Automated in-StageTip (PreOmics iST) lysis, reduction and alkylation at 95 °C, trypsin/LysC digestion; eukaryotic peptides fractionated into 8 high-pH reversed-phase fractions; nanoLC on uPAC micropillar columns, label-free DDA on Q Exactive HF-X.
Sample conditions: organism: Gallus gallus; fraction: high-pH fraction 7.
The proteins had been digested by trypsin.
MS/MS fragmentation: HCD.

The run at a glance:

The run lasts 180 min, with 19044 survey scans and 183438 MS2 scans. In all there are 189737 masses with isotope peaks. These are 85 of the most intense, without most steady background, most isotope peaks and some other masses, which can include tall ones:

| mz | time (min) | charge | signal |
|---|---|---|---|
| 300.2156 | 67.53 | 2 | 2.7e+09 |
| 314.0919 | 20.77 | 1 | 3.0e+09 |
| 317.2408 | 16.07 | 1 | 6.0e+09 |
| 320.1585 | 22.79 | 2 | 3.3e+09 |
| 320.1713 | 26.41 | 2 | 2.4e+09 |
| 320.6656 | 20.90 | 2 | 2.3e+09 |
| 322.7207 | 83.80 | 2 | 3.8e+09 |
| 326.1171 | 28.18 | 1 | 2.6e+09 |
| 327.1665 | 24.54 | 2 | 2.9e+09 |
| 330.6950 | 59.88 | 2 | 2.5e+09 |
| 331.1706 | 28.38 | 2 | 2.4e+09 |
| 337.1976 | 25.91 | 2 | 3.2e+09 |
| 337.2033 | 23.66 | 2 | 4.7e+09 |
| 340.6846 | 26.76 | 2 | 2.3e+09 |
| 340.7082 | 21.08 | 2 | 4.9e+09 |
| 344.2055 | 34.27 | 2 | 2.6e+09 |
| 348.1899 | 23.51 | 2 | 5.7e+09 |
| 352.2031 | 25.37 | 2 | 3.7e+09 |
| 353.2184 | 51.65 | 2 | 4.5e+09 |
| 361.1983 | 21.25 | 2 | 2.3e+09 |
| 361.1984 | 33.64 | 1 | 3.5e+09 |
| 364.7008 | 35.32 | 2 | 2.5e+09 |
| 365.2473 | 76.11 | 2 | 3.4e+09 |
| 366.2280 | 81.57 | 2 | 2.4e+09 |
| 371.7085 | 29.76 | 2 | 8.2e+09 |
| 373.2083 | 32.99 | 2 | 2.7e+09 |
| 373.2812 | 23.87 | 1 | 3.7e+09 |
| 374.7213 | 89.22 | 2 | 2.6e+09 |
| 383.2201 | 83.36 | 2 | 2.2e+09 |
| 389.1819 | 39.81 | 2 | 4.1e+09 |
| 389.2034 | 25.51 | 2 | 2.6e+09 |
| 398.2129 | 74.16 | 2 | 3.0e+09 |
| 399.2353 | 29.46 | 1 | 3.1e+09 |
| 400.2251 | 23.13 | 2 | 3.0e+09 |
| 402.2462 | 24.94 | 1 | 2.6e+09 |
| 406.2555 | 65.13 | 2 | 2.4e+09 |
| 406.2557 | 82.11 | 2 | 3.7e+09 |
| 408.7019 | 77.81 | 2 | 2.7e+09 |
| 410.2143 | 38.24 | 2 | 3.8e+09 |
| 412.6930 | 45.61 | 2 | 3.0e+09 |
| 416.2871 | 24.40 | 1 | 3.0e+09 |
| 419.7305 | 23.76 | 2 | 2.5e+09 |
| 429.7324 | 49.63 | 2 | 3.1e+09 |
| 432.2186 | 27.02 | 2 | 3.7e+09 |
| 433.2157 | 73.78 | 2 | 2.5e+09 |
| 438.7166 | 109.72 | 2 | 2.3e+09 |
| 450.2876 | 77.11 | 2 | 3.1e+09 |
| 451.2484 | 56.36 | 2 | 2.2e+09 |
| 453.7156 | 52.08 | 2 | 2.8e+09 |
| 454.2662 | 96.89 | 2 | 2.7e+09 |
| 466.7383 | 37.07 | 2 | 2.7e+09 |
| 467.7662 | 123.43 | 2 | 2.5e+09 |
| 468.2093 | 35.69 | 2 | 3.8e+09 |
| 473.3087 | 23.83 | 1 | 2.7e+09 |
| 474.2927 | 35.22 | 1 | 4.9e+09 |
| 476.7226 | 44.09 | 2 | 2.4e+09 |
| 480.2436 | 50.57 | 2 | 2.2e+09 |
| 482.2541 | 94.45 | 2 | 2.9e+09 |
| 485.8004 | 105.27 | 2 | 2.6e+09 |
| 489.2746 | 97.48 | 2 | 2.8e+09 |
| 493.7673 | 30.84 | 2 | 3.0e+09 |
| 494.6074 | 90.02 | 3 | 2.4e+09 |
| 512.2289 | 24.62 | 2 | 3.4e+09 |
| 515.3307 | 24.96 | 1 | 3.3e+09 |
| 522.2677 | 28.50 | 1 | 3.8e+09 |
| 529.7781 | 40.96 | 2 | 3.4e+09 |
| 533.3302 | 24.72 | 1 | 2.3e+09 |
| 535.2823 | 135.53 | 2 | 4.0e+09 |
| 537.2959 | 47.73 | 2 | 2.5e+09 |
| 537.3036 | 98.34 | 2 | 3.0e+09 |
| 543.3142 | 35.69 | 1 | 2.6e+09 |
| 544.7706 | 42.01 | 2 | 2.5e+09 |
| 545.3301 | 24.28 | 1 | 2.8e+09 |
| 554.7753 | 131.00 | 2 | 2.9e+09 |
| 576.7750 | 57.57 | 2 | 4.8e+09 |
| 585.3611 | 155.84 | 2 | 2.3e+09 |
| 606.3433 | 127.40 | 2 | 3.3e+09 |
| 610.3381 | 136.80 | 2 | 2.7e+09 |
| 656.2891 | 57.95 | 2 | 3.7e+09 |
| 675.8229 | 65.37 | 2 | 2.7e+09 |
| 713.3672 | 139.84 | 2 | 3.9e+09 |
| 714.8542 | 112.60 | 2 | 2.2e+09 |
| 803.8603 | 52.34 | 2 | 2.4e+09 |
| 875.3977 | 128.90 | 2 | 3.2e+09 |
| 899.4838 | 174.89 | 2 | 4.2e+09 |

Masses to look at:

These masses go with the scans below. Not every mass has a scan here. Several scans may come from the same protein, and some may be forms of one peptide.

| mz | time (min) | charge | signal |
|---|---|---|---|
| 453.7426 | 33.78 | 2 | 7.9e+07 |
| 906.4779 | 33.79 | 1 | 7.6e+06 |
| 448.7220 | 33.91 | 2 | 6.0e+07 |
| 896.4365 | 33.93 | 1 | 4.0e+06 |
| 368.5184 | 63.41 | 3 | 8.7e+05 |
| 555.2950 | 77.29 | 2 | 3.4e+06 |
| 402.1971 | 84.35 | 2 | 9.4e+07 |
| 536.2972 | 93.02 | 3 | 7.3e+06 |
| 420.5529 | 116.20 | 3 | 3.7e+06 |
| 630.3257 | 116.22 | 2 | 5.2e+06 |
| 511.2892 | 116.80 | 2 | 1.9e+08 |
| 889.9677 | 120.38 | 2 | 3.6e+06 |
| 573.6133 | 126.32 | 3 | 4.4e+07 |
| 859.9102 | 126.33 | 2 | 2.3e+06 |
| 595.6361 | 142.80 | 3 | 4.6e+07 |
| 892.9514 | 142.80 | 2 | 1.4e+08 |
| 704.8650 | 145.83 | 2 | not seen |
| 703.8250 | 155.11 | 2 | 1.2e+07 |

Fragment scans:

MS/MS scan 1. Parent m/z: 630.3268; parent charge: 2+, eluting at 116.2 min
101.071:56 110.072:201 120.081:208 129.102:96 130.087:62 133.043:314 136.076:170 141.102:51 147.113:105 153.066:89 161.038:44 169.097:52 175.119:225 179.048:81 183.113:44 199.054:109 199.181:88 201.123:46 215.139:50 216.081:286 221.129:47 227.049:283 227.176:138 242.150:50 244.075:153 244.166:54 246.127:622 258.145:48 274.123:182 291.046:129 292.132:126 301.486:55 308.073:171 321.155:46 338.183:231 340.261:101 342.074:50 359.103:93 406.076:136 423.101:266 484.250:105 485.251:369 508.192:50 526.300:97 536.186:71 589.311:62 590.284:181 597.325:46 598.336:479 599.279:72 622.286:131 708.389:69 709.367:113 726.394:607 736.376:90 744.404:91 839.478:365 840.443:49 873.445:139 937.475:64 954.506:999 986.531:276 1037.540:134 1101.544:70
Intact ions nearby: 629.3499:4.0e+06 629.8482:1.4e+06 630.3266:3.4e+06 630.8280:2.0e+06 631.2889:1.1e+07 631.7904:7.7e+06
Labelled peaks: 147.113 y1+ +K | 484.250 y4+ +HAE | 744.404 y6+ +FL | 873.445 y7+ +E | 986.531 y8+ +I | 274.123 b2+ +C(cam)I | 129.102 y1-H2O+ | 130.087 y1-NH3+ | 258.145 y2-H2O+ | 726.394 y6-H2O+ | 485.251 y8-NH3++ | 133.043 a1+ | 246.127 a2+ | 110.072 H immonium | 120.081 F immonium
Peptide call: C(cam)IIEFLHAEK
Match probability: 99%

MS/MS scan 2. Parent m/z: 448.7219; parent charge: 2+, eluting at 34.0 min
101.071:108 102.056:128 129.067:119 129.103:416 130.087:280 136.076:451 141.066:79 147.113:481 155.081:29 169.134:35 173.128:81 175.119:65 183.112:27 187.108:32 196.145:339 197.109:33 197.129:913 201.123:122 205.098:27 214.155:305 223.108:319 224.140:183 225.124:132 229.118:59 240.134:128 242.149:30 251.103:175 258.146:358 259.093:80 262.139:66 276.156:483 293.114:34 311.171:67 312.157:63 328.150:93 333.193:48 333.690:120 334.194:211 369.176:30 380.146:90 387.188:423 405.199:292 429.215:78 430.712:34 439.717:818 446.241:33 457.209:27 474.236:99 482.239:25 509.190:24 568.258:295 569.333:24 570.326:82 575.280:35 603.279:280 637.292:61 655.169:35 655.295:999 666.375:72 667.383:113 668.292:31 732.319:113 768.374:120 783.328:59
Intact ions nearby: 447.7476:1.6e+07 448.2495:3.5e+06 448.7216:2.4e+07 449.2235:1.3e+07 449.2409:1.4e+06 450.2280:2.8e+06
Labelled peaks: 147.113 y1+ +K | 276.156 y2+ +E | 405.199 y3+ +E | 568.258 y4+ +Y | 655.295 y5+ +S | 328.150 y5++ | 768.374 y6+ +L | 242.149 b2+ +QL | 129.103 y1-H2O+ | 130.087 y1-NH3+ | 258.146 y2-H2O+ | 387.188 y3-H2O+ | 637.292 y5-H2O+ | 224.140 b2-H2O+ | 225.124 b2-NH3+ | 311.171 b3-H2O+ | 312.157 b3-NH3+ | 474.236 b4-H2O+ | 603.279 b5-H2O+ | 732.319 b6-H2O+ | 101.071 a1+ | 214.155 a2+ | 439.717 p-H2O++ | 173.128 int. LS-CO | 183.112 int. LS-H2O | 201.123 int. LS | 223.108 int. SY-CO | 251.103 int. SY | 259.093 int. EE | 293.114 int. YE | 380.146 int. SYE | 509.190 int. SYEE | 102.056 E immonium | 136.076 Y immonium
Peptide call: QLSYEEK
Match probability: 99%

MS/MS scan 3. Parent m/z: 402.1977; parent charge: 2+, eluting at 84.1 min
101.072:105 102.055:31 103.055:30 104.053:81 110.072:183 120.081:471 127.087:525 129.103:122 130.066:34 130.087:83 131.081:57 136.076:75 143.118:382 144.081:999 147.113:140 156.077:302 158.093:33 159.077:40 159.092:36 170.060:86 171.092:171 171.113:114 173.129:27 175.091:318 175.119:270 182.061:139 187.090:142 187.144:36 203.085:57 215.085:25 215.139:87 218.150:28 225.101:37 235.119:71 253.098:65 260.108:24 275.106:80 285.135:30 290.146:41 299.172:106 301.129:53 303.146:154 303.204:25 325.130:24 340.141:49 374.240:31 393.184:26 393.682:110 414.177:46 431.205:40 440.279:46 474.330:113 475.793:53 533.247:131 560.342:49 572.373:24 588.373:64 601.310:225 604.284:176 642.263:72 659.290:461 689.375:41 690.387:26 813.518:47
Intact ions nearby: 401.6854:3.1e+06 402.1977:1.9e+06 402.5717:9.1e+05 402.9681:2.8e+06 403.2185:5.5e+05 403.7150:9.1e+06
Labelled peaks: 156.077 y1+ +H | 303.146 y2+ +F | 431.205 y3+ +Q | 601.310 y5+ +GL | 203.085 b2+ +AM | 260.108 b3+ +G | 285.135 y2-H2O+ | 414.177 y3-NH3+ | 175.091 a2+ | 393.682 p-NH3++ | 299.172 int. GLQ | 101.072 Q immonium | 104.053 M immonium | 110.072 H immonium | 120.081 F immonium
Peptide call: AMGLQFH
Match probability: 65%

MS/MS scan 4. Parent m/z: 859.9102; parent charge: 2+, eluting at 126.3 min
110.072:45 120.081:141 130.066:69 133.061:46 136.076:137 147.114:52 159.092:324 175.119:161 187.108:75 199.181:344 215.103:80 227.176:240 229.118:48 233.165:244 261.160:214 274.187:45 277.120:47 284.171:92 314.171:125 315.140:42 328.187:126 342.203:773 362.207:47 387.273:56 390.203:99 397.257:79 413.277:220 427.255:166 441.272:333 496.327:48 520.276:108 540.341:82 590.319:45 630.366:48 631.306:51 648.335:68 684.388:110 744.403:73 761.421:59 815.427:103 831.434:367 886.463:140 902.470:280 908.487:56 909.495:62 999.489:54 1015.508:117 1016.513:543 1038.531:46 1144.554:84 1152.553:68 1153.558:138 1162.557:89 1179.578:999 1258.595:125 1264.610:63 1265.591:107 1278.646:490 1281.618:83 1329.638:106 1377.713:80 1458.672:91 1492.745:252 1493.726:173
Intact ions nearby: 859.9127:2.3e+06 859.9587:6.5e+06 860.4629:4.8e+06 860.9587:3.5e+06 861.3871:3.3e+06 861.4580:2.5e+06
Labelled peaks: 147.114 y1+ +K | 284.171 y2+ +H | 397.257 y3+ +L | 496.327 y4+ +V | 684.388 y6+ +GM | 815.427 y7+ +M | 886.463 y8+ +A | 1015.508 y9+ +E | 1144.554 y10+ +E | 1258.595 y11+ +N | 1329.638 y12+ +A | 1458.672 y13+ +E | 261.160 b2+ +IF | 390.203 b3+ +E | 233.165 a2+ | 362.207 a3+ | 110.072 H immonium | 120.081 F immonium
Peptide call: IFEANEEAMGMVLHK
Match probability: 90%

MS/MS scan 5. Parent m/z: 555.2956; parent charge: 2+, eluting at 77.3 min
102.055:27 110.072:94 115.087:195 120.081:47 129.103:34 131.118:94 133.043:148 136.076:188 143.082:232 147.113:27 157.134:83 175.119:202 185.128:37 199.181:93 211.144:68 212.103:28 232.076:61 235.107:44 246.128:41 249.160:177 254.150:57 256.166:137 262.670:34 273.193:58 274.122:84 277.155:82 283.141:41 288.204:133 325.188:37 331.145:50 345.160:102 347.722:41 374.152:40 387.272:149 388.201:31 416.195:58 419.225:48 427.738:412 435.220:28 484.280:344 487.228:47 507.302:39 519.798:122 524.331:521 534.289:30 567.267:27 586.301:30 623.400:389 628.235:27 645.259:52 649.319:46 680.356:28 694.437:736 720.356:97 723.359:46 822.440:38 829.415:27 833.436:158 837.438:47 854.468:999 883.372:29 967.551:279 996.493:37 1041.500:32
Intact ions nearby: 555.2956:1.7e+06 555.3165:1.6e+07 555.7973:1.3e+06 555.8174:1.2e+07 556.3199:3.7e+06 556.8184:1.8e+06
Labelled peaks: 147.113 y1+ +K | 435.220 y4+ +NSS | 534.289 y5+ +V | 649.319 y6+ +D | 720.356 y7+ +A | 833.436 y8+ +L | 996.493 y9+ +Y | 277.155 b2+ +LY | 129.103 y1-H2O+ | 249.160 a2+ | 136.076 Y immonium
Peptide call: LYLADVNSSK
Match probability: 90%
Likely co-fragmented peptide: AALC(cam)AVHVIR, 2+, precursor 555.32. Ions: 143.082 b2+ | 175.119 y1+ | 256.166 b3+ | 288.204 y2+ | 387.272 y3+ | 416.195 b4+ | 524.331 y4+ | 586.301 b6+ | 623.400 y5+ | 694.437 y6+ | 723.359 b7+ | 854.468 y7+ | 967.551 y8+

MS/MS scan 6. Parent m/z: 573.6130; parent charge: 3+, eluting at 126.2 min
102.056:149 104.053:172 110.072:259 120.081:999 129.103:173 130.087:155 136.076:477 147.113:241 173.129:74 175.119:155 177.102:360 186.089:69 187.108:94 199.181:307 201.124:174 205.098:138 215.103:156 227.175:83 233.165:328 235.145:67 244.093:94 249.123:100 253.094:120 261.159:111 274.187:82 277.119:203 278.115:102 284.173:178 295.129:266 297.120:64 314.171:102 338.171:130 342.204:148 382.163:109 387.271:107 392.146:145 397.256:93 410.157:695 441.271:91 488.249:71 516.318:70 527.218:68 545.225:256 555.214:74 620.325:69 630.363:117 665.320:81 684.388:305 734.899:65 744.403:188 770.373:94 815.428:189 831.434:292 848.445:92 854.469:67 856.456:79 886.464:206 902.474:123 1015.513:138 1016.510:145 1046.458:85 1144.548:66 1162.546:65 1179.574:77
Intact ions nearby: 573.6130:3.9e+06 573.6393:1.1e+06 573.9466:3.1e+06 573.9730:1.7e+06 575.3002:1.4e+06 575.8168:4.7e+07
Same neutral mass as scan 4, in a different charge state and at about the same time. The peaks in common include that scan's y1+, y2+, y3+, y6+, y7+, y8+, y9+ and y10+.
Labelled peaks: 147.113 y1+ +K | 284.173 y2+ +H | 397.256 y3+ +L | 684.388 y6+ +GMV | 815.428 y7+ +M | 886.464 y8+ +A | 1015.513 y9+ +E | 1144.548 y10+ +E | 665.320 y12++ +AN | 261.159 b2+ +IF | 129.103 y1-H2O+ | 130.087 y1-NH3+ | 233.165 a2+ | 102.056 E immonium | 104.053 M immonium | 110.072 H immonium | 120.081 F immonium | 1016.510 y9+ 13C
Peptide call: IFEANEEAMGMVLHK
Match probability: 99%

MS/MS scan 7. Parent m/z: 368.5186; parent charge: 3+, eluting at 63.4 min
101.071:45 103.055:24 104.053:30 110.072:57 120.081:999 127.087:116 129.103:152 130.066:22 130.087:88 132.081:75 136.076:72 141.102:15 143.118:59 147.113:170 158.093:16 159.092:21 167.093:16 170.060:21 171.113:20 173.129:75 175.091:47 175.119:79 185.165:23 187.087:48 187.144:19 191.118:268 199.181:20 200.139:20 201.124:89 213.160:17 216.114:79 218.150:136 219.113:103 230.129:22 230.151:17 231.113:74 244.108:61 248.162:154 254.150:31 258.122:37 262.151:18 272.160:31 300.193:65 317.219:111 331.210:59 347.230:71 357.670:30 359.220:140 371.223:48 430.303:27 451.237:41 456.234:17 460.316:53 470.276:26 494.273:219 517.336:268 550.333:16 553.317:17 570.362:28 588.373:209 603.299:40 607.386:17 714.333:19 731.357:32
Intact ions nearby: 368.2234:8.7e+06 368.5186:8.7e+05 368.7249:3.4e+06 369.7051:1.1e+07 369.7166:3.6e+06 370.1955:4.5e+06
Labelled peaks: 175.119 y1+ +R | 262.151 y2+ +S | 456.234 y3+ +H(cam) | 603.299 y4+ +F | 731.357 y5+ +Q | 451.237 y7++ +GL | 158.093 y1-NH3+ | 714.333 y5-NH3+ | 357.670 y5-NH3++ | 175.091 a2+ | 101.071 Q immonium | 104.053 M immonium | 110.072 H immonium | 120.081 F immonium
Peptide call: AMGLQFH(cam)SR
Match probability: 75%

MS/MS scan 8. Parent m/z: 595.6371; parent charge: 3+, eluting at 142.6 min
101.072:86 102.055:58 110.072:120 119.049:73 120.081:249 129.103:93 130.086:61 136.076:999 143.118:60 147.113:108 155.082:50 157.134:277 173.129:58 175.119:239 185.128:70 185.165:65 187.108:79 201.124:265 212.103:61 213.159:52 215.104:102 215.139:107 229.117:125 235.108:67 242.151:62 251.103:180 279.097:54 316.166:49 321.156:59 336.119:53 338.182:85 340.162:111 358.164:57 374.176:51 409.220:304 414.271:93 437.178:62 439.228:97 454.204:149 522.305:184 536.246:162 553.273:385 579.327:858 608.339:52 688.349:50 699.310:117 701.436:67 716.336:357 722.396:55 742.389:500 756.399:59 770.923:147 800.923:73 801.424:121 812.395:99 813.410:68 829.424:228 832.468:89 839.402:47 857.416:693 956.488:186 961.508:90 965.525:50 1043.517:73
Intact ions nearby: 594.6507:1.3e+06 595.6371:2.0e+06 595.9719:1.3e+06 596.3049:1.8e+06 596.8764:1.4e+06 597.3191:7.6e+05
Labelled peaks: 175.119 y1+ +R | 338.182 y2+ +Y | 409.220 y3+ +A | 522.305 y4+ +L | 579.327 y5+ +G | 742.389 y6+ +Y | 857.416 y7+ +D | 956.488 y8+ +V | 212.103 b2+ +NP | 454.204 b4+ +NQ | 553.273 b5+ +V | 716.336 b6+ +Y | 829.424 b7+ +L | 1043.517 b9+ +VD | 321.156 y2-NH3+ | 839.402 y7-H2O+ | 437.178 b4-NH3+ | 536.246 b5-NH3+ | 699.310 b6-NH3+ | 812.395 b7-NH3+ | 801.424 a7+ | 157.134 int. LA-CO | 185.128 int. LA | 185.165 int. LV-CO | 187.108 int. VD-CO | 213.159 int. LV | 215.104 int. VD | 235.108 int. AY | 242.151 int. GLA | 251.103 int. DY-CO | 279.097 int. DY | 336.119 int. DYG | 340.162 int. PNQ | 439.228 int. PNQV | 101.072 Q immonium | 136.076 Y immonium
Peptide call: NPNQVYLVDYGLAYR
Match probability: 99%

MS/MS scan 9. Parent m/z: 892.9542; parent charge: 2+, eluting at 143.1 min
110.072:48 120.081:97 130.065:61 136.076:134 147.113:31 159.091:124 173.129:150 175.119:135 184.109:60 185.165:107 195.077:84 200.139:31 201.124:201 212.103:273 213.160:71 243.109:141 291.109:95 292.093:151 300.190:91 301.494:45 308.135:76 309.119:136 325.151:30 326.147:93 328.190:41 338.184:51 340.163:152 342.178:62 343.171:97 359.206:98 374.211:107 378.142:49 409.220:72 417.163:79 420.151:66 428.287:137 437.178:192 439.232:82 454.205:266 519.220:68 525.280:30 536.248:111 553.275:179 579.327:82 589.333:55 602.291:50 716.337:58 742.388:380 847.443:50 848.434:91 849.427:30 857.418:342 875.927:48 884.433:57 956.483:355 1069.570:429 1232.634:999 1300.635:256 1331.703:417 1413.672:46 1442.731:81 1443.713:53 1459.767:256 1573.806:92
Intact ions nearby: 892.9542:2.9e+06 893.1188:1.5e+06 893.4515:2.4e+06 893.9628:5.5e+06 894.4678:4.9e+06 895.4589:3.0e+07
The same neutral mass as scan 8, at another charge and at about the same time. Recurring here: that scan's b6+, y1+, y2+, y3+, y5+, y6+, y7+ and y8+.
Labelled peaks: 175.119 y1+ +R | 338.184 y2+ +Y | 409.220 y3+ +A | 579.327 y5+ +GL | 742.388 y6+ +Y | 857.418 y7+ +D | 956.483 y8+ +V | 1069.570 y9+ +L | 1232.634 y10+ +Y | 1331.703 y11+ +V | 1459.767 y12+ +Q | 1573.806 y13+ +N | 212.103 b2+ +NP | 326.147 b3+ +N | 454.205 b4+ +Q | 553.275 b5+ +V | 716.337 b6+ +Y | 1442.731 y12-NH3+ | 195.077 b2-NH3+ | 308.135 b3-H2O+ | 309.119 b3-NH3+ | 437.178 b4-NH3+ | 536.248 b5-NH3+ | 184.109 a2+ | 525.280 a5+ | 884.433 p-NH3++ | 185.165 int. LV-CO | 213.160 int. LV | 243.109 int. NQ | 328.190 int. LVD | 340.163 int. PNQ | 342.178 int. NQV | 439.232 int. PNQV | 602.291 int. PNQVY | 136.076 Y immonium
Peptide call: NPNQVYLVDYGLAYR
Match probability: 99%

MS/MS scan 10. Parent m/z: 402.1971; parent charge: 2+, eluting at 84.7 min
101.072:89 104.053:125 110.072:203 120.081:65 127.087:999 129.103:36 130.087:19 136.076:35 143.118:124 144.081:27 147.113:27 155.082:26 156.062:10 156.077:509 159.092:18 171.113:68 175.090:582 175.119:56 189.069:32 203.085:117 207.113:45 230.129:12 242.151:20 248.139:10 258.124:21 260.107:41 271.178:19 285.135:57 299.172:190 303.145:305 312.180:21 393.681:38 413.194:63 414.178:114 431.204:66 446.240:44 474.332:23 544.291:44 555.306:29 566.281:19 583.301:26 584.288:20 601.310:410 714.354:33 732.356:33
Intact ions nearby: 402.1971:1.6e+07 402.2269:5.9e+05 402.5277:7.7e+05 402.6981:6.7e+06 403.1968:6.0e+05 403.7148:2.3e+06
Labelled peaks: 156.077 y1+ +H | 303.145 y2+ +F | 431.204 y3+ +Q | 544.291 y4+ +L | 601.310 y5+ +G | 732.356 y6+ +M | 203.085 b2+ +AM | 260.107 b3+ +G | 285.135 y2-H2O+ | 413.194 y3-H2O+ | 414.178 y3-NH3+ | 584.288 y5-NH3+ | 175.090 a2+ | 393.681 p-NH3++ | 143.118 int. GL-CO | 171.113 int. GL | 189.069 int. MG | 242.151 int. LQ | 299.172 int. GLQ | 446.240 int. GLQF | 101.072 Q immonium | 104.053 M immonium | 110.072 H immonium | 120.081 F immonium
Peptide call: AMGLQFH
Match probability: 99%

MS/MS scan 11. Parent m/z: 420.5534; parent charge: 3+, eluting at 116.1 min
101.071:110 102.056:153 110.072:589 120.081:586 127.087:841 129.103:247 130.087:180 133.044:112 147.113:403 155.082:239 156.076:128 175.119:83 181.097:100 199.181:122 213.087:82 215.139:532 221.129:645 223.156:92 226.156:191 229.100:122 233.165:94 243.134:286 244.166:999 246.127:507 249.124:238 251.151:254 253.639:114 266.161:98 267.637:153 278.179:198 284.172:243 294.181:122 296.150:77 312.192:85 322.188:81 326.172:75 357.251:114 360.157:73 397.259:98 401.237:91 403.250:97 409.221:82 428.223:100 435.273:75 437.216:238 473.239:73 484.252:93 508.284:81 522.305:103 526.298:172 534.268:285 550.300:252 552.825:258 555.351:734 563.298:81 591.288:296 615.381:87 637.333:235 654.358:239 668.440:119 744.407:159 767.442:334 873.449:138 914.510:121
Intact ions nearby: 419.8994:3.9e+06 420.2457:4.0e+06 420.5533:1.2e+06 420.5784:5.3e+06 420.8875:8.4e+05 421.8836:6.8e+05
The same neutral mass as scan 1, at another charge and at about the same time. Shared peaks include scan 1's y1+, y4+, y6+ and y7+.
Labelled peaks: 147.113 y1+ +K | 484.252 y4+ +HAE | 744.407 y6+ +FL | 873.449 y7+ +E | 129.103 y1-H2O+ | 130.087 y1-NH3+ | 428.223 y7-H2O++ | 133.044 a1+ | 246.127 a2+ | 322.188 int. LHA | 102.056 E immonium | 110.072 H immonium | 120.081 F immonium
Peptide call: C(cam)IIEFLHAEK
Match probability: 80%
Could also be: TVQYQNELHK (10%)
More than one peptide fits the precursor and some of the fragments.

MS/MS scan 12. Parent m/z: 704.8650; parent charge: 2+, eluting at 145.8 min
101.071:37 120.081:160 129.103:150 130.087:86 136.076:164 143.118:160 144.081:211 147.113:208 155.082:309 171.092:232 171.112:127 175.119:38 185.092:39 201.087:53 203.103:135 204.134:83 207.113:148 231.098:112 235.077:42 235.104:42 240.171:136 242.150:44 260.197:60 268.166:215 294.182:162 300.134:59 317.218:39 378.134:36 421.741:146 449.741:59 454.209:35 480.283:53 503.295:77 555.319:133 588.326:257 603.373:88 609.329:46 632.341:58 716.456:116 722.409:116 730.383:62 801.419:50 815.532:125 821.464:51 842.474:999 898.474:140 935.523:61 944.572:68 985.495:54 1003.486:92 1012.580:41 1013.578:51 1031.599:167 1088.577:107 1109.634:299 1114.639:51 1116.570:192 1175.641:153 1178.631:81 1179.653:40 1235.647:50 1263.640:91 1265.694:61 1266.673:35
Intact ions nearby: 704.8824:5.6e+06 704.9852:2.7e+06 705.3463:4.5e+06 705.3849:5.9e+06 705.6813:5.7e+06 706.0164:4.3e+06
Labelled peaks: 147.113 y1+ +K | 260.197 y2+ +L | 603.373 y5+ +TEI | 716.456 y6+ +L | 815.532 y7+ +V | 944.572 y8+ +E | 1031.599 y9+ +S | 1178.631 y10+ +M(ox) | 231.098 b2+ +TE | 378.134 b3+ +M(ox) | 129.103 y1-H2O+ | 130.087 y1-NH3+ | 1114.639 y10-CH4SO+ | 203.103 a2+
Peptide call: TEM(ox)SEVLTEILK
Match probability: 99%
Likely co-fragmented peptide: AVAEAGC(cam)YTQQNVLEYLGK, 3+, precursor 705.35. Ions: 171.112 b2+ | 204.134 y2+ | 242.150 b3+ | 317.218 y3+ | 480.283 y4+ | 609.329 y5+ | 722.409 y6+ | 935.523 y8+

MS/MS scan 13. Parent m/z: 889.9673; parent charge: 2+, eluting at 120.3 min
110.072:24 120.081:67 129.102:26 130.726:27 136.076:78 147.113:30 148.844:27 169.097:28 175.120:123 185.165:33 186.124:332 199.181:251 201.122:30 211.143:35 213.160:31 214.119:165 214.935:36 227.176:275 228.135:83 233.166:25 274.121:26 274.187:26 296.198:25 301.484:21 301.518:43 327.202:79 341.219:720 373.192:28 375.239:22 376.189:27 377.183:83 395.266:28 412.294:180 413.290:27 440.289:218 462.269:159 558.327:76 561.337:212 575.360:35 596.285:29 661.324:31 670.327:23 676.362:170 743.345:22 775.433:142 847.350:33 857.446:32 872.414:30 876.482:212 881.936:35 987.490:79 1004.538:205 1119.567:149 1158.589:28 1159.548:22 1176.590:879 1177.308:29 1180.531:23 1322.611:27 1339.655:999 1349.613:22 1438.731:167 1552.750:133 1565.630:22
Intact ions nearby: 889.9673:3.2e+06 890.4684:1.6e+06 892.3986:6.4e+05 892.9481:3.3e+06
Labelled peaks: 175.120 y1+ +R | 274.187 y2+ +V | 375.239 y3+ +T | 462.269 y4+ +S | 561.337 y5+ +V | 676.362 y6+ +D | 775.433 y7+ +V | 876.482 y8+ +T | 1004.538 y9+ +Q | 1119.567 y10+ +D | 1176.590 y11+ +G | 1339.655 y12+ +Y | 670.327 y12++ | 1438.731 y13+ +V | 1552.750 y14+ +N | 227.176 b2+ +LL | 341.219 b3+ +N | 440.289 b4+ +V | 1158.589 y11-H2O+ | 1322.611 y12-NH3+ | 661.324 y12-H2O++ | 987.490 b9-NH3+ | 199.181 a2+ | 412.294 a4+ | 186.124 int. NV-CO | 201.122 int. TV | 214.119 int. NV | 228.135 int. LN | 327.202 int. LNV | 377.183 int. NVY | 136.076 Y immonium
Peptide call: LLNVYGDQTVDVSTVR
Match probability: 99%

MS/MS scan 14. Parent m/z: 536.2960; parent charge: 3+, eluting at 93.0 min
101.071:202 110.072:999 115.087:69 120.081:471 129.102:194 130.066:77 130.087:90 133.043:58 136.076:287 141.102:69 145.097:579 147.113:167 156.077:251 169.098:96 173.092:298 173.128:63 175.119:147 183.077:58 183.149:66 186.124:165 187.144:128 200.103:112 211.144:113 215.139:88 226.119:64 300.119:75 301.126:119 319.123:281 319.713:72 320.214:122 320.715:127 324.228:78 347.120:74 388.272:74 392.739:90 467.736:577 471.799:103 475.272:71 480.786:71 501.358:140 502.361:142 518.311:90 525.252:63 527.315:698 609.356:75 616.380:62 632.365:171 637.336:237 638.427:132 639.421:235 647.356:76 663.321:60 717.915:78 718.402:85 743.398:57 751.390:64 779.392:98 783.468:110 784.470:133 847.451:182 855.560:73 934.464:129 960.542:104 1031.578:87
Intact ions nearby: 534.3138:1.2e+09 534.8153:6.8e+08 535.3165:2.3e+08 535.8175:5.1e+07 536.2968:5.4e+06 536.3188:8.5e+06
Labelled peaks: 147.113 y1+ +K | 632.365 y6+ | 960.542 y9+ +ISQ | 1031.578 y10+ +A | 717.915 y13++ +AFK(cam) | 173.092 b2+ +TA | 647.356 b6+ | 129.102 y1-H2O+ | 130.087 y1-NH3+ | 226.119 b3-H2O+ | 145.097 a2+ | 475.272 int. AAFK(cam) | 101.071 Q immonium | 120.081 F immonium
Peptide call: TAAFK(cam)AISQGVETVK
Match probability: 40%

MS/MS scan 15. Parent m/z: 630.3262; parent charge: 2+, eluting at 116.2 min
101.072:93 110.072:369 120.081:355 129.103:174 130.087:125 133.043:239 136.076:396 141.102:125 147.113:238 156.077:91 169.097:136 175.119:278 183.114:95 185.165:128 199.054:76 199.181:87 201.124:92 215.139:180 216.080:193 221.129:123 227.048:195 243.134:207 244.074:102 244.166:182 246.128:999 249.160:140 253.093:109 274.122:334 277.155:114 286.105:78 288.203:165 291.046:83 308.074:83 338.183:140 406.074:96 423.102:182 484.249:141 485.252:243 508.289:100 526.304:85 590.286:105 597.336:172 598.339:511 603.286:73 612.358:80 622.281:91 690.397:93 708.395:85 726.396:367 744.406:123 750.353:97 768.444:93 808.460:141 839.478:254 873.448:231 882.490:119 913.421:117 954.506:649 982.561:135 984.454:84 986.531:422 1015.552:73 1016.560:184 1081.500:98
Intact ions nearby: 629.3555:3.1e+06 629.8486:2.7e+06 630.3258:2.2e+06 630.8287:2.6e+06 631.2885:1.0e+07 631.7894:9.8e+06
The same precursor as scan 1 and at about the same time. Recurring here: scan 1's b2+, y1+, y4+, y6+, y7+ and y8+.
Labelled peaks: 147.113 y1+ +K | 484.249 y4+ +HAE | 597.336 y5+ +L | 744.406 y6+ +F | 873.448 y7+ +E | 986.531 y8+ +I | 274.122 b2+ +C(cam)I | 129.103 y1-H2O+ | 130.087 y1-NH3+ | 726.396 y6-H2O+ | 485.252 y8-NH3++ | 133.043 a1+ | 246.128 a2+ | 110.072 H immonium | 120.081 F immonium
Peptide call: C(cam)IIEFLHAEK
Match probability: 99%

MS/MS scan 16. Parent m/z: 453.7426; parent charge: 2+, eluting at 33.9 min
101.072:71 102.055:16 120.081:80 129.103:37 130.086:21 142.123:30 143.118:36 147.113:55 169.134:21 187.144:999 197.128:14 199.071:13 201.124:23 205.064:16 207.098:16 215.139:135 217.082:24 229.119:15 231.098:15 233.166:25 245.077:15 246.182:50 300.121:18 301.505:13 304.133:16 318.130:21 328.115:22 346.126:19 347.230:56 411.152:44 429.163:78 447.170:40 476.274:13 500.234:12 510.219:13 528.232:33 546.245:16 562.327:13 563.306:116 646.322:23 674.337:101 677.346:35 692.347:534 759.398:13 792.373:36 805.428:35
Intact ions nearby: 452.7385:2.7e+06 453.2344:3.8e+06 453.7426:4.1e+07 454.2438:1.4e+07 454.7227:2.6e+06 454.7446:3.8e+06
Labelled peaks: 147.113 y1+ +K | 246.182 y2+ +V | 347.230 y3+ +T | 476.274 y4+ +E | 563.306 y5+ +S | 692.347 y6+ +E | 805.428 y7+ +I | 215.139 b2+ +TI | 129.103 y1-H2O+ | 130.086 y1-NH3+ | 674.337 y6-H2O+ | 197.128 b2-H2O+ | 187.144 a2+ | 199.071 int. ES-H2O | 201.124 int. TV | 217.082 int. ES | 231.098 int. ET | 300.121 int. SET-H2O | 318.130 int. SET | 328.115 int. ESE-H2O | 346.126 int. ESE | 447.170 int. ESET | 102.055 E immonium
Peptide call: TIESETVK
Match probability: 99%

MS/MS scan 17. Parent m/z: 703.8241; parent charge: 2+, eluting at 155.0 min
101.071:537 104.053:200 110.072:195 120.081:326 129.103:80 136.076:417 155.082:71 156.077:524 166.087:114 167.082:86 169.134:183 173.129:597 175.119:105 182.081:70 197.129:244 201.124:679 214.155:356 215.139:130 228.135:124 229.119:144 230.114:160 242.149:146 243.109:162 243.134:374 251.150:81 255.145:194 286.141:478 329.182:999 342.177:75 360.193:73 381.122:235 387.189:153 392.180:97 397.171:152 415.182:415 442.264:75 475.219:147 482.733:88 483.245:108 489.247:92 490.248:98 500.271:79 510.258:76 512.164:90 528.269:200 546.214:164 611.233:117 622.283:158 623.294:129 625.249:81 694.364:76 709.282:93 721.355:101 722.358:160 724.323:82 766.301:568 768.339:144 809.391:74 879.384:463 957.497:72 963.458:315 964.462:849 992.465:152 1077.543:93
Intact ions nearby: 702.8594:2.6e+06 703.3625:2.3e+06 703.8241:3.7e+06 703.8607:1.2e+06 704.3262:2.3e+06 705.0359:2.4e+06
Labelled peaks: 156.077 y1+ +H | 255.145 y2+ +V | 546.214 y4+ +C(cam)M | 709.282 y5+ +Y | 766.301 y6+ +G | 879.384 y7+ +L | 992.465 y8+ +I | 286.141 b3+ +GDL | 415.182 b4+ +E | 528.269 b5+ +I | 397.171 b4-H2O+ | 510.258 b5-H2O+ | 387.189 a4+ | 500.271 a5+ | 381.122 int. GYC(cam) | 512.164 int. GYC(cam)M | 104.053 M immonium | 110.072 H immonium | 136.076 Y immonium
Peptide call: GDLEILGYC(cam)MVH
Match probability: 99%

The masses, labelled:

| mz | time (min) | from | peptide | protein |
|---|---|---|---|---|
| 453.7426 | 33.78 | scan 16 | TIESETVK | TIMM44 |
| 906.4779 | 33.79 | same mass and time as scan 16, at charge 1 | TIESETVK | TIMM44 |
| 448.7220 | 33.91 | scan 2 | QLSYEEK | VRK1 |
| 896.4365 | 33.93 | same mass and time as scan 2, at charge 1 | QLSYEEK | VRK1 |
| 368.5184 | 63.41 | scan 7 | AMGLQFH(cam)SR (uncertain) | TIMM44, if the peptide is right |
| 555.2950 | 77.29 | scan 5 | LYLADVNSSK | VRK1 |
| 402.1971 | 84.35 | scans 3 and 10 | AMGLQFH | TIMM44 |
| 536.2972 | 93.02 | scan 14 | TAAFK(cam)AISQGVETVK (only a guess) | TIMM44, if the peptide is right |
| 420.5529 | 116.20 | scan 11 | C(cam)IIEFLHAEK (uncertain) | VRK1, if the peptide is right |
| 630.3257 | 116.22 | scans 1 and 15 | C(cam)IIEFLHAEK | VRK1 |
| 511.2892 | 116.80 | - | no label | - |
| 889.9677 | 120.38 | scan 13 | LLNVYGDQTVDVSTVR | VRK1 |
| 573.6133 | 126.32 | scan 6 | IFEANEEAMGMVLHK | TIMM44 |
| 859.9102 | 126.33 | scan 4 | IFEANEEAMGMVLHK | TIMM44 |
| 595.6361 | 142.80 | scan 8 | NPNQVYLVDYGLAYR | VRK1 |
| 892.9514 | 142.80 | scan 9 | NPNQVYLVDYGLAYR | VRK1 |
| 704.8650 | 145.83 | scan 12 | TEM(ox)SEVLTEILK | TIMM44 |
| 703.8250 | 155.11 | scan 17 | GDLEILGYC(cam)MVH | VRK1 |

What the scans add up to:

- Scans 1, 2, 5, 8, 9, 13, 15 and 17: 6 peptides of Serine/threonine-protein kinase VRK1 (VRK1, A0A8V0YTL9). These scans cover residues 88-97, 226-240, 279-290, 345-351, 415-424 and 434-449 of its 570 residues. Scan 11 may belong here too.
- Scans 4, 6, 10, 12 and 16: 4 peptides of Mitochondrial import inner membrane translocase subunit TIM44 (TIMM44, F1NU71). These scans cover residues 105-112, 222-236, 293-304 and 359-365 of its 451 residues. Scans 3, 7 and 14 may belong here too.